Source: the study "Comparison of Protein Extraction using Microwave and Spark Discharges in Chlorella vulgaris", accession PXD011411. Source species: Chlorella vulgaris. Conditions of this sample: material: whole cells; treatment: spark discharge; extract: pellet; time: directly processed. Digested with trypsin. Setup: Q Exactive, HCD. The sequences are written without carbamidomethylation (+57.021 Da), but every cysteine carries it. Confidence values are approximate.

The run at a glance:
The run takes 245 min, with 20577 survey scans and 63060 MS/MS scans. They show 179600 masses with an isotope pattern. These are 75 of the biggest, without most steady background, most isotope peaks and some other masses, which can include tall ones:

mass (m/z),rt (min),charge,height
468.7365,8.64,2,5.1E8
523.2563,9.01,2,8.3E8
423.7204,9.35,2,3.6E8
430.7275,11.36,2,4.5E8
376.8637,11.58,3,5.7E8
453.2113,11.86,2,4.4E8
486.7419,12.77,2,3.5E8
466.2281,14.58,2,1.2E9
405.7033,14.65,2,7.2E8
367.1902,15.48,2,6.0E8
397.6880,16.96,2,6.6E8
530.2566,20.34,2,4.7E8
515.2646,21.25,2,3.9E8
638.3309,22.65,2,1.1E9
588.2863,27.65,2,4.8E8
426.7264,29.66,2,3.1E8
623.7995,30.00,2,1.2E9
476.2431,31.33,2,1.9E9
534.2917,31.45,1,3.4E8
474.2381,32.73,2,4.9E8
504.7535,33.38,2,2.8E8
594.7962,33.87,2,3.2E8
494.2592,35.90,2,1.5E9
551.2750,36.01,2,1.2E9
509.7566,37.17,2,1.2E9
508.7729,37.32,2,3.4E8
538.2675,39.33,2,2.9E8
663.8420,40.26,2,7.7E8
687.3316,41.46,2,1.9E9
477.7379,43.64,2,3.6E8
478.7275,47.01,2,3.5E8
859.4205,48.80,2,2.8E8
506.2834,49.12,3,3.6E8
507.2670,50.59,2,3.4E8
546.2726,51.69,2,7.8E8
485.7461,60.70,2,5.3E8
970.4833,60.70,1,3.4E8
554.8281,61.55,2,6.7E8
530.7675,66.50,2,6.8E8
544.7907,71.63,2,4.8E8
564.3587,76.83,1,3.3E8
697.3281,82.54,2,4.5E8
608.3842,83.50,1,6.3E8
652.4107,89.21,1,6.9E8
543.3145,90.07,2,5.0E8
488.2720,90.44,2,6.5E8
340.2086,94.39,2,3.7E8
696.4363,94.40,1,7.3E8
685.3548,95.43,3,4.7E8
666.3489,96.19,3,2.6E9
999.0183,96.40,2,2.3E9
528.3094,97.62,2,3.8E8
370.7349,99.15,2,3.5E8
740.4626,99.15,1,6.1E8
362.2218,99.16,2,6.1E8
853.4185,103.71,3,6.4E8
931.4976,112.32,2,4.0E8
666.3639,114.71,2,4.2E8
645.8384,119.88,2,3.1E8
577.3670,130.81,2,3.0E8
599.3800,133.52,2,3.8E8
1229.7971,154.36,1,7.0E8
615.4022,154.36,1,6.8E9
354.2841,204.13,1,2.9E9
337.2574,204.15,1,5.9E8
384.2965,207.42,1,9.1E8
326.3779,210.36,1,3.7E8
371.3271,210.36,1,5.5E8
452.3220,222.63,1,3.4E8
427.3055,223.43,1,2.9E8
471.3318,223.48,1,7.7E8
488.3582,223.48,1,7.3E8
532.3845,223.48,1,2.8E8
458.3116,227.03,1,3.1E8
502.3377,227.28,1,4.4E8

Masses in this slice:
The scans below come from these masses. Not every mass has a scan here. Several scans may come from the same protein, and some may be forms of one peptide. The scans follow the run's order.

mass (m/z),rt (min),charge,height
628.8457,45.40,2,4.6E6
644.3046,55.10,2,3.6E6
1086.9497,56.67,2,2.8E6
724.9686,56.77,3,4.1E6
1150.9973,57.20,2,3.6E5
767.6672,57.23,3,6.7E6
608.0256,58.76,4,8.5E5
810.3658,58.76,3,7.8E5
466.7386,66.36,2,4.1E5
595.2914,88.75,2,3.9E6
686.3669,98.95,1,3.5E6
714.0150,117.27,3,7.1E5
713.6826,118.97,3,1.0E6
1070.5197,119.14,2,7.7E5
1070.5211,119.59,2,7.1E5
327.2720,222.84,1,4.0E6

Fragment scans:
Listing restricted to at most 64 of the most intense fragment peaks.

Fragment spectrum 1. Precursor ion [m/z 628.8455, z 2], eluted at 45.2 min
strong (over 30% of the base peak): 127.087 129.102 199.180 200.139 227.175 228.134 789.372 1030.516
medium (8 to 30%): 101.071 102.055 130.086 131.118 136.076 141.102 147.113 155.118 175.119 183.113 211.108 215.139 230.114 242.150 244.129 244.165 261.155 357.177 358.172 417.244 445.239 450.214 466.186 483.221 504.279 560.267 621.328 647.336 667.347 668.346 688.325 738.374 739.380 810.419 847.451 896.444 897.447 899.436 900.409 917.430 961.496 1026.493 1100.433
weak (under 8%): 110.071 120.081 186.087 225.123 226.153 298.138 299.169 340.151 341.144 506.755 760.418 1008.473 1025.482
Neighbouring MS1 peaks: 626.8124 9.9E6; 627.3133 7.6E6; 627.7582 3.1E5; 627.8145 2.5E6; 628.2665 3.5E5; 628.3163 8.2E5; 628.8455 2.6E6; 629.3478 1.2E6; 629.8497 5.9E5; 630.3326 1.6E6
Fragment assignments: 101.071 [immonium Q], 129.102 [y1-H2O], 130.086 [y1-NH3], 147.113 [y1], 199.180 [a2], 226.153 [y2-H2O], 227.175 [b2], 244.165 [y2], 358.172 [internal QTQ], 445.239 [y4], 450.214 [y8-H2O(2+)], 506.755 [y9-H2O(2+)], 560.267 [y5], 688.325 [y6], 789.372 [y7], 900.409 [y8-NH3], 917.430 [y8], 1030.516 [y9]
Best match: LLLQTQDSNPK
Assignment confidence: secure
Close rivals: nothing close
Protein: ADP/ATP translocase (D9Q98_004544, A0A9D4YXJ0)

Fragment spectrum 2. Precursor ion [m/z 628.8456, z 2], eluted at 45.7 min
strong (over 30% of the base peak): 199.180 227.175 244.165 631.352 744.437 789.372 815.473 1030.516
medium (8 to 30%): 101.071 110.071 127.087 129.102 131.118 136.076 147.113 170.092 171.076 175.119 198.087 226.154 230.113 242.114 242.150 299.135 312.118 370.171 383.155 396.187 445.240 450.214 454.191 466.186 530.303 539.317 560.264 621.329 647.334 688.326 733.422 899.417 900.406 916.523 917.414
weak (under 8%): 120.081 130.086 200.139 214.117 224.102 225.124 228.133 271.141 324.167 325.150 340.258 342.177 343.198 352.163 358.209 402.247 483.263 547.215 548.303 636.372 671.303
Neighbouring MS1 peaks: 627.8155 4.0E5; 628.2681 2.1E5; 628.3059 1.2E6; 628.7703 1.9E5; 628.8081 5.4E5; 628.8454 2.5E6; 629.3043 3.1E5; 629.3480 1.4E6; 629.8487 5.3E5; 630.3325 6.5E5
Same precursor as scan 1. The peaks in common include scan 1's b2, y1, y2, y4, y5, y6, y7 and y9.
Fragment assignments: 101.071 [immonium Q], 129.102 [y1-H2O], 130.086 [y1-NH3], 147.113 [y1], 199.180 [a2], 226.154 [y2-H2O], 227.175 [b2], 230.113 [internal QT], 242.150 [internal LQ], 244.165 [y2], 299.135 [internal SNP], 340.258 [b3], 343.198 [internal LQT], 358.209 [y3], 445.240 [y4], 450.214 [y8-H2O(2+)], 560.264 [y5], 671.303 [y6-NH3], 688.326 [y6], 789.372 [y7], 899.417 [y8-H2O], 900.406 [y8-NH3], 1030.516 [y9]
Best match: LLLQTQDSNPK
Assignment confidence: secure
Close rivals: nothing close
Protein: ADP/ATP translocase (D9Q98_004544, A0A9D4YXJ0)

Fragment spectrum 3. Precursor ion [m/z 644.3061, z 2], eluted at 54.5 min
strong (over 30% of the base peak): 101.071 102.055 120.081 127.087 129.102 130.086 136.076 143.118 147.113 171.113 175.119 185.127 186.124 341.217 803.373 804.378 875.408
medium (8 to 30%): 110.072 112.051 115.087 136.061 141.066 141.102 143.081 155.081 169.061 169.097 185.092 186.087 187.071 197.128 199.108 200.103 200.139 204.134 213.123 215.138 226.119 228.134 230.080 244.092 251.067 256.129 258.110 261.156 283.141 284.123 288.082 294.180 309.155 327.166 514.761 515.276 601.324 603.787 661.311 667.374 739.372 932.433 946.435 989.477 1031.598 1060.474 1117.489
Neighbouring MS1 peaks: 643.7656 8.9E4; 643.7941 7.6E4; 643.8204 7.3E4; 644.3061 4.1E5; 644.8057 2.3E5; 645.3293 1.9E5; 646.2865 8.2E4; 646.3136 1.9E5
Fragment assignments: 102.055 [immonium E], 120.081 [immonium F], 129.102 [y1-H2O], 130.086 [y1-NH3], 143.118 [a2], 147.113 [y1], 171.113 [b2], 294.180 [y2], 739.372 [y7-CH4SO], 803.373 [y7], 804.378 [y7 iso1], 1117.489 [y10]
Best match: VAANEGM(+15.99)SAFFK
Assignment confidence: probable
Close rivals: nothing close
Protein: ADP/ATP translocase (D9Q98_004544, A0A9D4YXJ0)

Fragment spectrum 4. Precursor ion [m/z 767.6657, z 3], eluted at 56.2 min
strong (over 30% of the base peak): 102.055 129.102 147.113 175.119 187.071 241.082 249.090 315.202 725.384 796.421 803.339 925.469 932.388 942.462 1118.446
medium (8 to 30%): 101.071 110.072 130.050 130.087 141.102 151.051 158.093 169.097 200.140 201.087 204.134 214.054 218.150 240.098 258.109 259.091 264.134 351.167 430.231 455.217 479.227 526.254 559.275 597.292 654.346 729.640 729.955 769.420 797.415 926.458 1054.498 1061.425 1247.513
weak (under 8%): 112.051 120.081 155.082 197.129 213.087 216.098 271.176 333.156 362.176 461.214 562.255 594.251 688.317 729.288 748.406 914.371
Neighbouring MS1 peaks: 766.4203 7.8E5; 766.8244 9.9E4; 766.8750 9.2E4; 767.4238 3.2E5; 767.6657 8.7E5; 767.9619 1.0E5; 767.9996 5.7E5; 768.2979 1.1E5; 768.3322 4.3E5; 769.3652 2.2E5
Fragment assignments: 102.055 [immonium E], 129.102 [y1-H2O], 130.087 [y1-NH3], 141.102 [internal AP-CO], 147.113 [y1], 169.097 [internal AP], 187.071 [internal EG], 197.129 [internal PV], 200.140 [b2], 201.087 [internal EA], 213.087 [internal DP], 218.150 [y2], 241.082 [internal EE-H2O], 259.091 [internal EE], 315.202 [y3], 430.231 [y4], 455.217 [internal PVEE], 526.254 [internal PVEEA], 559.275 [y5], 597.292 [internal PVEEAA], 654.346 [b6], 688.317 [y6], 725.384 [b7], 796.421 [b8], 803.339 [y7], 914.371 [y8-H2O], 925.469 [b9], 932.388 [y8], 1054.498 [b10], 1061.425 [y9], 1118.446 [y10], 1247.513 [y11]
Best match: KAPVEEAAEEEGEEDEEDPAK
Assignment confidence: secure
Close rivals: nothing close
Protein: Uncharacterized protein (D9Q98_007898, A0A9D4YTZ3)

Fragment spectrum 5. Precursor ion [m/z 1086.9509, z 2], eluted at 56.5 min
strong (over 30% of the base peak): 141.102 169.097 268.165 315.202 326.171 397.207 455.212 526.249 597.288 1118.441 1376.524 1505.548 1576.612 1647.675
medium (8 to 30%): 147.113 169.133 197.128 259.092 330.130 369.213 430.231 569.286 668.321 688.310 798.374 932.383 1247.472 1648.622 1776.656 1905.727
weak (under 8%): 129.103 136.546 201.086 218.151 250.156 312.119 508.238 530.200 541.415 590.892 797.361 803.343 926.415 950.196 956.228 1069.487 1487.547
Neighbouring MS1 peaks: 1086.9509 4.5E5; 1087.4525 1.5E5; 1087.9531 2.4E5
Against scan 4, the neutral mass is about 128.09 Da lighter. Shared peaks include scan 4's y1, y2, y3, y4, y6, y7, y8 and y10. Shifted by that mass: that scan's b6 to 526.249 (b5 here), b7 to 597.288 (b6 here), b8 to 668.321 (b7 here), b10 to 926.415 (b9 here).
Fragment assignments: 129.103 [y1-H2O], 141.102 [a2], 147.113 [y1], 169.097 [b2], 169.133 [internal PV-CO], 197.128 [internal PV], 201.086 [internal EA], 218.151 [y2], 250.156 [b3-H2O], 259.092 [internal EE], 268.165 [b3], 312.119 [internal EEA-H2O], 315.202 [y3], 326.171 [internal PVE], 330.130 [internal EEA], 369.213 [a4], 397.207 [b4], 430.231 [y4], 455.212 [internal PVEE], 508.238 [b5-H2O], 526.249 [b5], 597.288 [b6], 668.321 [b7], 688.310 [y6], 797.361 [b8], 803.343 [y7], 926.415 [b9], 932.383 [y8], 1118.441 [y10], 1247.472 [y11], 1376.524 [y12], 1487.547 [y13-H2O], 1505.548 [y13], 1576.612 [y14], 1647.675 [y15], 1905.727 [y17]
Best match: APVEEAAEEEGEEDEEDPAK
Assignment confidence: secure
Close rivals: nothing close
Protein: Uncharacterized protein (D9Q98_007898, A0A9D4YTZ3)

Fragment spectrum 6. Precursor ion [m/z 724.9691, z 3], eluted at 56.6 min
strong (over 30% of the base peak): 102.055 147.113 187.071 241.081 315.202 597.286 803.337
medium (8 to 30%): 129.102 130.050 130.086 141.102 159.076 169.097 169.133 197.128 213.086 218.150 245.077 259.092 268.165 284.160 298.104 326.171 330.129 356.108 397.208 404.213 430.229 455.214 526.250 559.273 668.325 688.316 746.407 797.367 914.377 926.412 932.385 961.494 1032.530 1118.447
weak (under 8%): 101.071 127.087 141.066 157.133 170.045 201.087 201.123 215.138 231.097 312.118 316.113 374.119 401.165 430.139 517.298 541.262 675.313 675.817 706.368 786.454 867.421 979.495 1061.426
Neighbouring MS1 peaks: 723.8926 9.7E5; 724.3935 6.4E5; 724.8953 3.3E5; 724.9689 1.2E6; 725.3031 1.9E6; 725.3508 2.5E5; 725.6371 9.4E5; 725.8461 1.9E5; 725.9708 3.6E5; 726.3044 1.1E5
The same neutral mass as scan 5, in a different charge state and at about the same time. Recurring here: scan 5's y1, y2, y3, y4, y6, y7, y8 and y10.
Fragment assignments: 102.055 [immonium E], 129.102 [y1-H2O], 130.086 [y1-NH3], 141.102 [a2], 147.113 [y1], 159.076 [internal EG-CO], 169.097 [b2], 169.133 [internal PV-CO], 187.071 [internal EG], 197.128 [internal PV], 201.087 [internal EA], 201.123 [y2-NH3], 213.086 [internal DP], 218.150 [y2], 231.097 [internal EE-CO], 241.081 [internal EE-H2O], 245.077 [internal ED], 259.092 [internal EE], 268.165 [b3], 298.104 [internal EEG-H2O], 312.118 [internal EEA-H2O], 315.202 [y3], 316.113 [internal EEG], 326.171 [internal PVE], 330.129 [internal EEA], 356.108 [internal EED-H2O], 374.119 [internal EED], 397.208 [b4], 401.165 [internal EEAA], 430.229 [y4], 455.214 [internal PVEE], 526.250 [b5], 541.262 [y5-H2O], 559.273 [y5], 597.286 [b6], 668.325 [b7], 688.316 [y6], 797.367 [b8], 803.337 [y7], 914.377 [y8-H2O], 926.412 [b9], 932.385 [y8], 1061.426 [y9], 1118.447 [y10]
Best match: APVEEAAEEEGEEDEEDPAK
Assignment confidence: secure
Close rivals: nothing close
Protein: Uncharacterized protein (D9Q98_007898, A0A9D4YTZ3)

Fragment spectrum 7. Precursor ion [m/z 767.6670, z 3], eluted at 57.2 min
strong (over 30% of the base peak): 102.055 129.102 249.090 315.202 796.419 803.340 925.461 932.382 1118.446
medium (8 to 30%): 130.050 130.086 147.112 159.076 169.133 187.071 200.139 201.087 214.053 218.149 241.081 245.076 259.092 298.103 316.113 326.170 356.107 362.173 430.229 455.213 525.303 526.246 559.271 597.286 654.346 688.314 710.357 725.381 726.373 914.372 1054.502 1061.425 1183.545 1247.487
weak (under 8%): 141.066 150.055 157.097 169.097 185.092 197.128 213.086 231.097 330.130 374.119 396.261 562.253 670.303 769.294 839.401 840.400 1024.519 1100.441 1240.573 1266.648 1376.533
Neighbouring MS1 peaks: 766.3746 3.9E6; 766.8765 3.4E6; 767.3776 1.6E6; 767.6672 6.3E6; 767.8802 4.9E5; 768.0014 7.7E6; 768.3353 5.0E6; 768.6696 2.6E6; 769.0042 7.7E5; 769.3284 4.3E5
Same precursor as scan 4. Recurring here: scan 4's y4, y5, y6, y7, y8, y9, y10 and y11.
Fragment assignments: 102.055 [immonium E], 129.102 [y1-H2O], 130.086 [y1-NH3], 147.112 [y1], 159.076 [internal EG-CO], 169.097 [internal AP], 169.133 [internal PV-CO], 185.092 [internal DP-CO], 187.071 [internal EG], 197.128 [internal PV], 200.139 [b2], 201.087 [internal EA], 213.086 [internal DP], 218.149 [y2], 231.097 [internal EE-CO], 241.081 [internal EE-H2O], 245.076 [internal ED], 259.092 [internal EE], 298.103 [internal EEG-H2O], 315.202 [y3], 316.113 [internal EEG], 326.170 [internal PVE], 330.130 [internal EEA], 356.107 [internal EED-H2O], 374.119 [internal EED], 396.261 [b4], 430.229 [y4], 455.213 [internal PVEE], 525.303 [b5], 526.246 [internal PVEEA], 559.271 [y5], 597.286 [internal PVEEAA], 654.346 [b6], 670.303 [y6-H2O], 688.314 [y6], 725.381 [b7], 796.419 [b8], 803.340 [y7], 914.372 [y8-H2O], 925.461 [b9], 932.382 [y8], 1054.502 [b10], 1061.425 [y9], 1100.441 [y10-H2O], 1118.446 [y10], 1183.545 [b11], 1240.573 [b12], 1247.487 [y11], 1376.533 [y12]
Best match: KAPVEEAAEEEGEEDEEDPAK
Assignment confidence: secure
Close rivals: nothing close
Protein: Uncharacterized protein (D9Q98_007898, A0A9D4YTZ3)

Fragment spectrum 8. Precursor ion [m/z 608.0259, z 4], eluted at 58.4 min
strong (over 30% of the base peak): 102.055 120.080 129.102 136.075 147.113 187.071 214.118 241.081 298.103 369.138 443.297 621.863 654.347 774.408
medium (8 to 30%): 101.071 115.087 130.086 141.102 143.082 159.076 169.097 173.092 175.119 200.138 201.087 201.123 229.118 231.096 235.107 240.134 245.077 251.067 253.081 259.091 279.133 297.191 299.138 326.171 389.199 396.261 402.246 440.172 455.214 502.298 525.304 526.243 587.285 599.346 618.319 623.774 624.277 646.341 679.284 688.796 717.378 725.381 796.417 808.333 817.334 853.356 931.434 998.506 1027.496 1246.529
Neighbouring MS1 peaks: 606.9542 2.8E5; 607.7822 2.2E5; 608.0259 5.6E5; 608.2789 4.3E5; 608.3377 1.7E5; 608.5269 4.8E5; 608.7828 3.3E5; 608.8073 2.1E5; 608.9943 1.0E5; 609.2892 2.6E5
Compared with scan 7, this peptide measures about 128.10 Da heavier. The peaks in common include that scan's b2, b4, b5, b6, b7, b8 and y1. Shifted by that mass: scan 7's y3 to 443.297 (y4 here), y7 to 931.434 (y8 here), y10 to 1246.529 (y11 here).
Fragment assignments: 102.055 [immonium E], 129.102 [y1-H2O], 130.086 [y1-NH3], 147.113 [y1], 200.138 [b2], 297.191 [b3], 326.171 [internal PVE], 396.261 [b4], 443.297 [y4], 455.214 [internal PVEE], 525.304 [b5], 623.774 [y11(2+)], 624.277 [y11(2+) iso1], 654.347 [b6], 679.284 [y12-H2O(2+)], 725.381 [b7], 796.417 [b8], 808.333 [y14-H2O(2+)], 817.334 [y14(2+)], 931.434 [y8], 1246.529 [y11]
Best match: KAPVEEAAEEEGEEDEEDPAKK
Assignment confidence: secure
Close rivals: nothing close
Protein: Uncharacterized protein (D9Q98_007898, A0A9D4YTZ3)

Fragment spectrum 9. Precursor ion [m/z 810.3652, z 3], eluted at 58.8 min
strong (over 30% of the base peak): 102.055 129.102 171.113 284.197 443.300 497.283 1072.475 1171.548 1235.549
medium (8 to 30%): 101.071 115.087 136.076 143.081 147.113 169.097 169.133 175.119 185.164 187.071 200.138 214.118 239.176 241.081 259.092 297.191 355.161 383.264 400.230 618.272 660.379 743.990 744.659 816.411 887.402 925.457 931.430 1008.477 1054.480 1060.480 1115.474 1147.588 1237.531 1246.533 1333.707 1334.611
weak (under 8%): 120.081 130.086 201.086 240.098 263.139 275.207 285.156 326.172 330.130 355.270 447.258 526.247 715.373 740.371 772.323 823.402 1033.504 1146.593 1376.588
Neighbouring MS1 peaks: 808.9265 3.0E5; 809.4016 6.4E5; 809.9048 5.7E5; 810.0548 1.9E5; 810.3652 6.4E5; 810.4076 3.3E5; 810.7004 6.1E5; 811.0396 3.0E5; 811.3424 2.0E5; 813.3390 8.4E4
Same neutral mass as scan 8, in a different charge state and at about the same time. Recurring here: scan 8's b2, b3, y1, y4, y8 and y11.
Fragment assignments: 102.055 [immonium E], 129.102 [y1-H2O], 130.086 [y1-NH3], 147.113 [y1], 200.138 [b2], 275.207 [y2], 297.191 [b3], 443.300 [y4], 743.990 [y20(3+)], 816.411 [y7], 925.457 [b9], 931.430 [y8], 1060.480 [y9], 1115.474 [y20(2+)], 1246.533 [y11]
Best match: KAPVEEAAEEEGEEDEEDPAKK
Assignment confidence: probable
Close rivals: nothing close
Protein: Uncharacterized protein (D9Q98_007898, A0A9D4YTZ3)
Likely interfering peptide: VALVYGQM(+15.99)NEPPGAR/2 at m/z 809.40, with 171.113 [b2], 175.119 [y1], 284.197 [b3], 383.264 [b4], 400.230 [y4], 497.283 [y5], 740.371 [y7], 887.402 [y8], 1072.475 [y10], 1235.549 [y11], 1334.611 [y12]

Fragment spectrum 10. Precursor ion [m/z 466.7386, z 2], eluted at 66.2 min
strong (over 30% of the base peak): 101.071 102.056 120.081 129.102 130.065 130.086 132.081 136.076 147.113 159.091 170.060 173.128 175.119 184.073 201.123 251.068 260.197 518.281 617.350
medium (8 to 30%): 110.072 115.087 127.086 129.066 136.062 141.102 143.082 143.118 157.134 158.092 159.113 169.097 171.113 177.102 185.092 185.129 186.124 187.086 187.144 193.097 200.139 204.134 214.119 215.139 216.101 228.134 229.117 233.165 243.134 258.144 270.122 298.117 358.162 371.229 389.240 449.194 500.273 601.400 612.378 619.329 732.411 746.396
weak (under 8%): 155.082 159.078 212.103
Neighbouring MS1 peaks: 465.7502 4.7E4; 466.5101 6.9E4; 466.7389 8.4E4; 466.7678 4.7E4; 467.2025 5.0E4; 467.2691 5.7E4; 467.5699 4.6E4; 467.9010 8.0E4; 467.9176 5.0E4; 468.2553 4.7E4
Fragment assignments: 102.056 [a1], 129.102 [y1-H2O], 130.086 [y1-NH3], 147.113 [y1], 159.091 [immonium W], 260.197 [y2], 298.117 [b2-H2O], 358.162 [internal VEE], 371.229 [y3-H2O], 389.240 [y3], 500.273 [y4-H2O], 518.281 [y4], 617.350 [y5]
Best match: EWVEELK
Assignment confidence: uncertain
Close rivals: WEVELEK (uncertain)
More than one sequence is compatible with the scan.

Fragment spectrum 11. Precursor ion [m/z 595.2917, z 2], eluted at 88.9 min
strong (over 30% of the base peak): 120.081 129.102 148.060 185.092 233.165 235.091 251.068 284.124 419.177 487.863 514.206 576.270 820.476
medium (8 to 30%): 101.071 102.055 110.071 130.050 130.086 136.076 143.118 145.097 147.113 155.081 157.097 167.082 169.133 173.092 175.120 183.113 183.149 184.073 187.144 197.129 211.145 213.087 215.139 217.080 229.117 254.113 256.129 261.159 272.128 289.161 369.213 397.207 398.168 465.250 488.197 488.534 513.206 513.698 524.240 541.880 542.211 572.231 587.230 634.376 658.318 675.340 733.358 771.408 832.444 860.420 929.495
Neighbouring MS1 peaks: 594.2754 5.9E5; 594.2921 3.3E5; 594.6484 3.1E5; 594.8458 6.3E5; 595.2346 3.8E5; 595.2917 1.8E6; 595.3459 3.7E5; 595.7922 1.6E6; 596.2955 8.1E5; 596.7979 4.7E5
Fragment assignments: 102.055 [immonium E], 120.081 [immonium F], 130.050 [y1-H2O], 148.060 [y1], 217.080 [y2-H2O], 233.165 [a2], 235.091 [y2], 261.159 [b2], 284.124 [internal PDA], 369.213 [internal ALPS], 397.207 [internal PDAL], 398.168 [internal NPDA], 419.177 [y4], 658.318 [b6], 771.408 [b7]
Best match: FLNPDALPSSE
Assignment confidence: favoured
Close rivals: nothing close
Protein: ADP/ATP translocase (D9Q98_004544, A0A9D4YXJ0), if the peptide is right

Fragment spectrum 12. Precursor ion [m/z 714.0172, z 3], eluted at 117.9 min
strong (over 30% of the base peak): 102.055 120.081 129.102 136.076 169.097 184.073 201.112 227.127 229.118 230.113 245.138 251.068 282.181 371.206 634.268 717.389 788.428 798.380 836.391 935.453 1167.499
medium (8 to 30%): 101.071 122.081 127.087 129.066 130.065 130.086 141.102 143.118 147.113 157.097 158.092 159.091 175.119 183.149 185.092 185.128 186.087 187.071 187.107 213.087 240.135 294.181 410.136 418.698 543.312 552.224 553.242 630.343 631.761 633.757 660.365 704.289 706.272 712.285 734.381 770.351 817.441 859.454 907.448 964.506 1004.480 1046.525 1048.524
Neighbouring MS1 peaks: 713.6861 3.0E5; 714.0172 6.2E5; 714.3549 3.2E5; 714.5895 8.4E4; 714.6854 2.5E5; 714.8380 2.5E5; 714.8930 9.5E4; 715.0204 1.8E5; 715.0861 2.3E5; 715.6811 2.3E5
Fragment assignments: 102.055 [a1], 120.081 [immonium F], 129.102 [y1-H2O], 130.086 [y1-NH3], 147.113 [y1], 187.071 [b2], 660.365 [y8], 717.389 [y9], 788.428 [y10], 859.454 [y11], 1167.499 [b11]
Best match: EGSNAM(+15.99)SFVIDLAAGGGAGAISK selected as M+1
Assignment confidence: probable
Close rivals: nothing close
Protein: ADP/ATP translocase (D9Q98_004544, A0A9D4YXJ0)

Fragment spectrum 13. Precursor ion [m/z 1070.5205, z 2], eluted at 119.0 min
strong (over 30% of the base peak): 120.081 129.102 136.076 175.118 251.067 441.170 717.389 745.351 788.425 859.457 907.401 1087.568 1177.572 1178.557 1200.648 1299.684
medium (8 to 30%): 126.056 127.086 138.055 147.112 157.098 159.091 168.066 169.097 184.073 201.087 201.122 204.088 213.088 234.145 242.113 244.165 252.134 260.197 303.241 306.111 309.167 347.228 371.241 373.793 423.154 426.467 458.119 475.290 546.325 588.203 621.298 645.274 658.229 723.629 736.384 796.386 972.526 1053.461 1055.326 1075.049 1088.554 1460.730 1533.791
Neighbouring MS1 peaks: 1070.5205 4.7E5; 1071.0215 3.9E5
Fragment assignments: 120.081 [immonium F], 129.102 [y1-H2O], 147.112 [y1], 234.145 [y2], 306.111 [internal AM(+15.99)S], 347.228 [y3], 441.170 [b5-H2O], 475.290 [y5], 546.325 [y6], 588.203 [b6-H2O], 717.389 [y9], 788.425 [y10], 859.457 [y11], 1087.568 [y13], 1200.648 [y14]
Best match: EGSNAM(+15.99)SFVIDLAAGGGAGAISK selected as M+1
Assignment confidence: probable
Close rivals: nothing close
Protein: ADP/ATP translocase (D9Q98_004544, A0A9D4YXJ0)

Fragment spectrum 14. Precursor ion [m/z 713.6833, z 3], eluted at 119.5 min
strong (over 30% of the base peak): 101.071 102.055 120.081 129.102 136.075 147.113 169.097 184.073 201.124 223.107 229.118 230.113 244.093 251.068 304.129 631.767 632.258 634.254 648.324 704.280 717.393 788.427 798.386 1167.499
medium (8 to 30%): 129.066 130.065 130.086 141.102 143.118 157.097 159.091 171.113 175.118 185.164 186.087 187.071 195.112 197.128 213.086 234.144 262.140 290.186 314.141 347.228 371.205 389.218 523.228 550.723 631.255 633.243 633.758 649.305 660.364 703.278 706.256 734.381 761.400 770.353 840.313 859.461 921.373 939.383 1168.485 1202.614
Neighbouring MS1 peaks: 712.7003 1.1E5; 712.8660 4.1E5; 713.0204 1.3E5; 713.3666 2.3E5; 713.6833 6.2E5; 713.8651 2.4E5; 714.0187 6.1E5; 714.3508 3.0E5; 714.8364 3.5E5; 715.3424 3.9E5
Fragment assignments: 102.055 [a1], 120.081 [immonium F], 129.102 [y1-H2O], 130.086 [y1-NH3], 147.113 [y1], 186.087 [internal AGG], 187.071 [b2], 201.124 [y4-NH3(2+)], 234.144 [y2], 347.228 [y3], 660.364 [y8], 717.393 [y9], 788.427 [y10], 840.313 [b8], 859.461 [y11], 921.373 [b9-H2O], 939.383 [b9], 1167.499 [b11]
Best match: EGSNAM(+15.99)SFVIDLAAGGGAGAISK
Assignment confidence: secure
Close rivals: nothing close
Protein: ADP/ATP translocase (D9Q98_004544, A0A9D4YXJ0)

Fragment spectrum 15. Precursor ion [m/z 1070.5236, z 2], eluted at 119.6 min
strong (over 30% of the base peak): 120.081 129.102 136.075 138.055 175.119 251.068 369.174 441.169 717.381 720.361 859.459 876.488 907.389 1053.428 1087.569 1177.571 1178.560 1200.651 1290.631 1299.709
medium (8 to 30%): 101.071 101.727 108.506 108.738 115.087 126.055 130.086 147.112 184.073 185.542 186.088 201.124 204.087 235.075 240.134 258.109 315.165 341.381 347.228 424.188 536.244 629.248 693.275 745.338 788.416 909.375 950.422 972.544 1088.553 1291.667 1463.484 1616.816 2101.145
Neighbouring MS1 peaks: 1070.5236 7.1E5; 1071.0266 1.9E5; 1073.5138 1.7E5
Fragment assignments: 120.081 [immonium F], 129.102 [y1-H2O], 130.086 [y1-NH3], 147.112 [y1], 186.088 [internal AGG], 347.228 [y3], 441.169 [b5-H2O], 629.248 [b7-CH4SO], 717.381 [y9], 788.416 [y10], 859.459 [y11], 972.544 [y12], 1087.569 [y13], 1200.651 [y14], 1299.709 [y15]
Best match: EGSNAM(+15.99)SFVIDLAAGGGAGAISK selected as M+1
Assignment confidence: probable
Close rivals: nothing close
Protein: ADP/ATP translocase (D9Q98_004544, A0A9D4YXJ0)

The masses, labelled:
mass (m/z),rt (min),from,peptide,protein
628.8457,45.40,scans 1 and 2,LLLQTQDSNPK,ADP/ATP translocase (A0A9D4YXJ0)
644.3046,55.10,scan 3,VAANEGM(+15.99)SAFFK,ADP/ATP translocase (A0A9D4YXJ0)
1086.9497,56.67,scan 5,APVEEAAEEEGEEDEEDPAK,Uncharacterized protein (A0A9D4YTZ3)
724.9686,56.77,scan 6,APVEEAAEEEGEEDEEDPAK,Uncharacterized protein (A0A9D4YTZ3)
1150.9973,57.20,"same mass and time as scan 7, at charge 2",KAPVEEAAEEEGEEDEEDPAK,Uncharacterized protein (A0A9D4YTZ3)
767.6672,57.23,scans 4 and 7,KAPVEEAAEEEGEEDEEDPAK,Uncharacterized protein (A0A9D4YTZ3)
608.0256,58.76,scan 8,KAPVEEAAEEEGEEDEEDPAKK,Uncharacterized protein (A0A9D4YTZ3)
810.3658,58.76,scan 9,KAPVEEAAEEEGEEDEEDPAKK,Uncharacterized protein (A0A9D4YTZ3)
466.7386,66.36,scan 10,EWVEELK (only a guess),-
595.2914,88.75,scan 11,FLNPDALPSSE (uncertain),"ADP/ATP translocase (A0A9D4YXJ0), if the peptide is right"
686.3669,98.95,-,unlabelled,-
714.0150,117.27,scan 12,EGSNAM(+15.99)SFVIDLAAGGGAGAISK selected as M+1,ADP/ATP translocase (A0A9D4YXJ0)
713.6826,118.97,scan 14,EGSNAM(+15.99)SFVIDLAAGGGAGAISK,ADP/ATP translocase (A0A9D4YXJ0)
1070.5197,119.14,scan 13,EGSNAM(+15.99)SFVIDLAAGGGAGAISK selected as M+1,ADP/ATP translocase (A0A9D4YXJ0)
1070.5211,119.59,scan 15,EGSNAM(+15.99)SFVIDLAAGGGAGAISK selected as M+1,ADP/ATP translocase (A0A9D4YXJ0)
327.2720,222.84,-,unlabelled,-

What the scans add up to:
- Scans 1, 2, 3, 12, 13, 14 and 15: 3 peptides of ADP/ATP translocase (D9Q98_004544, A0A9D4YXJ0). These scans cover residues 66-88, 99-109 and 324-335 of its 370 residues. Scan 11 may belong here too.
- Scans 4, 5, 6, 7, 8 and 9: 3 peptides of Uncharacterized protein (D9Q98_007898, A0A9D4YTZ3). These scans cover residues 142-163 of its 170 residues.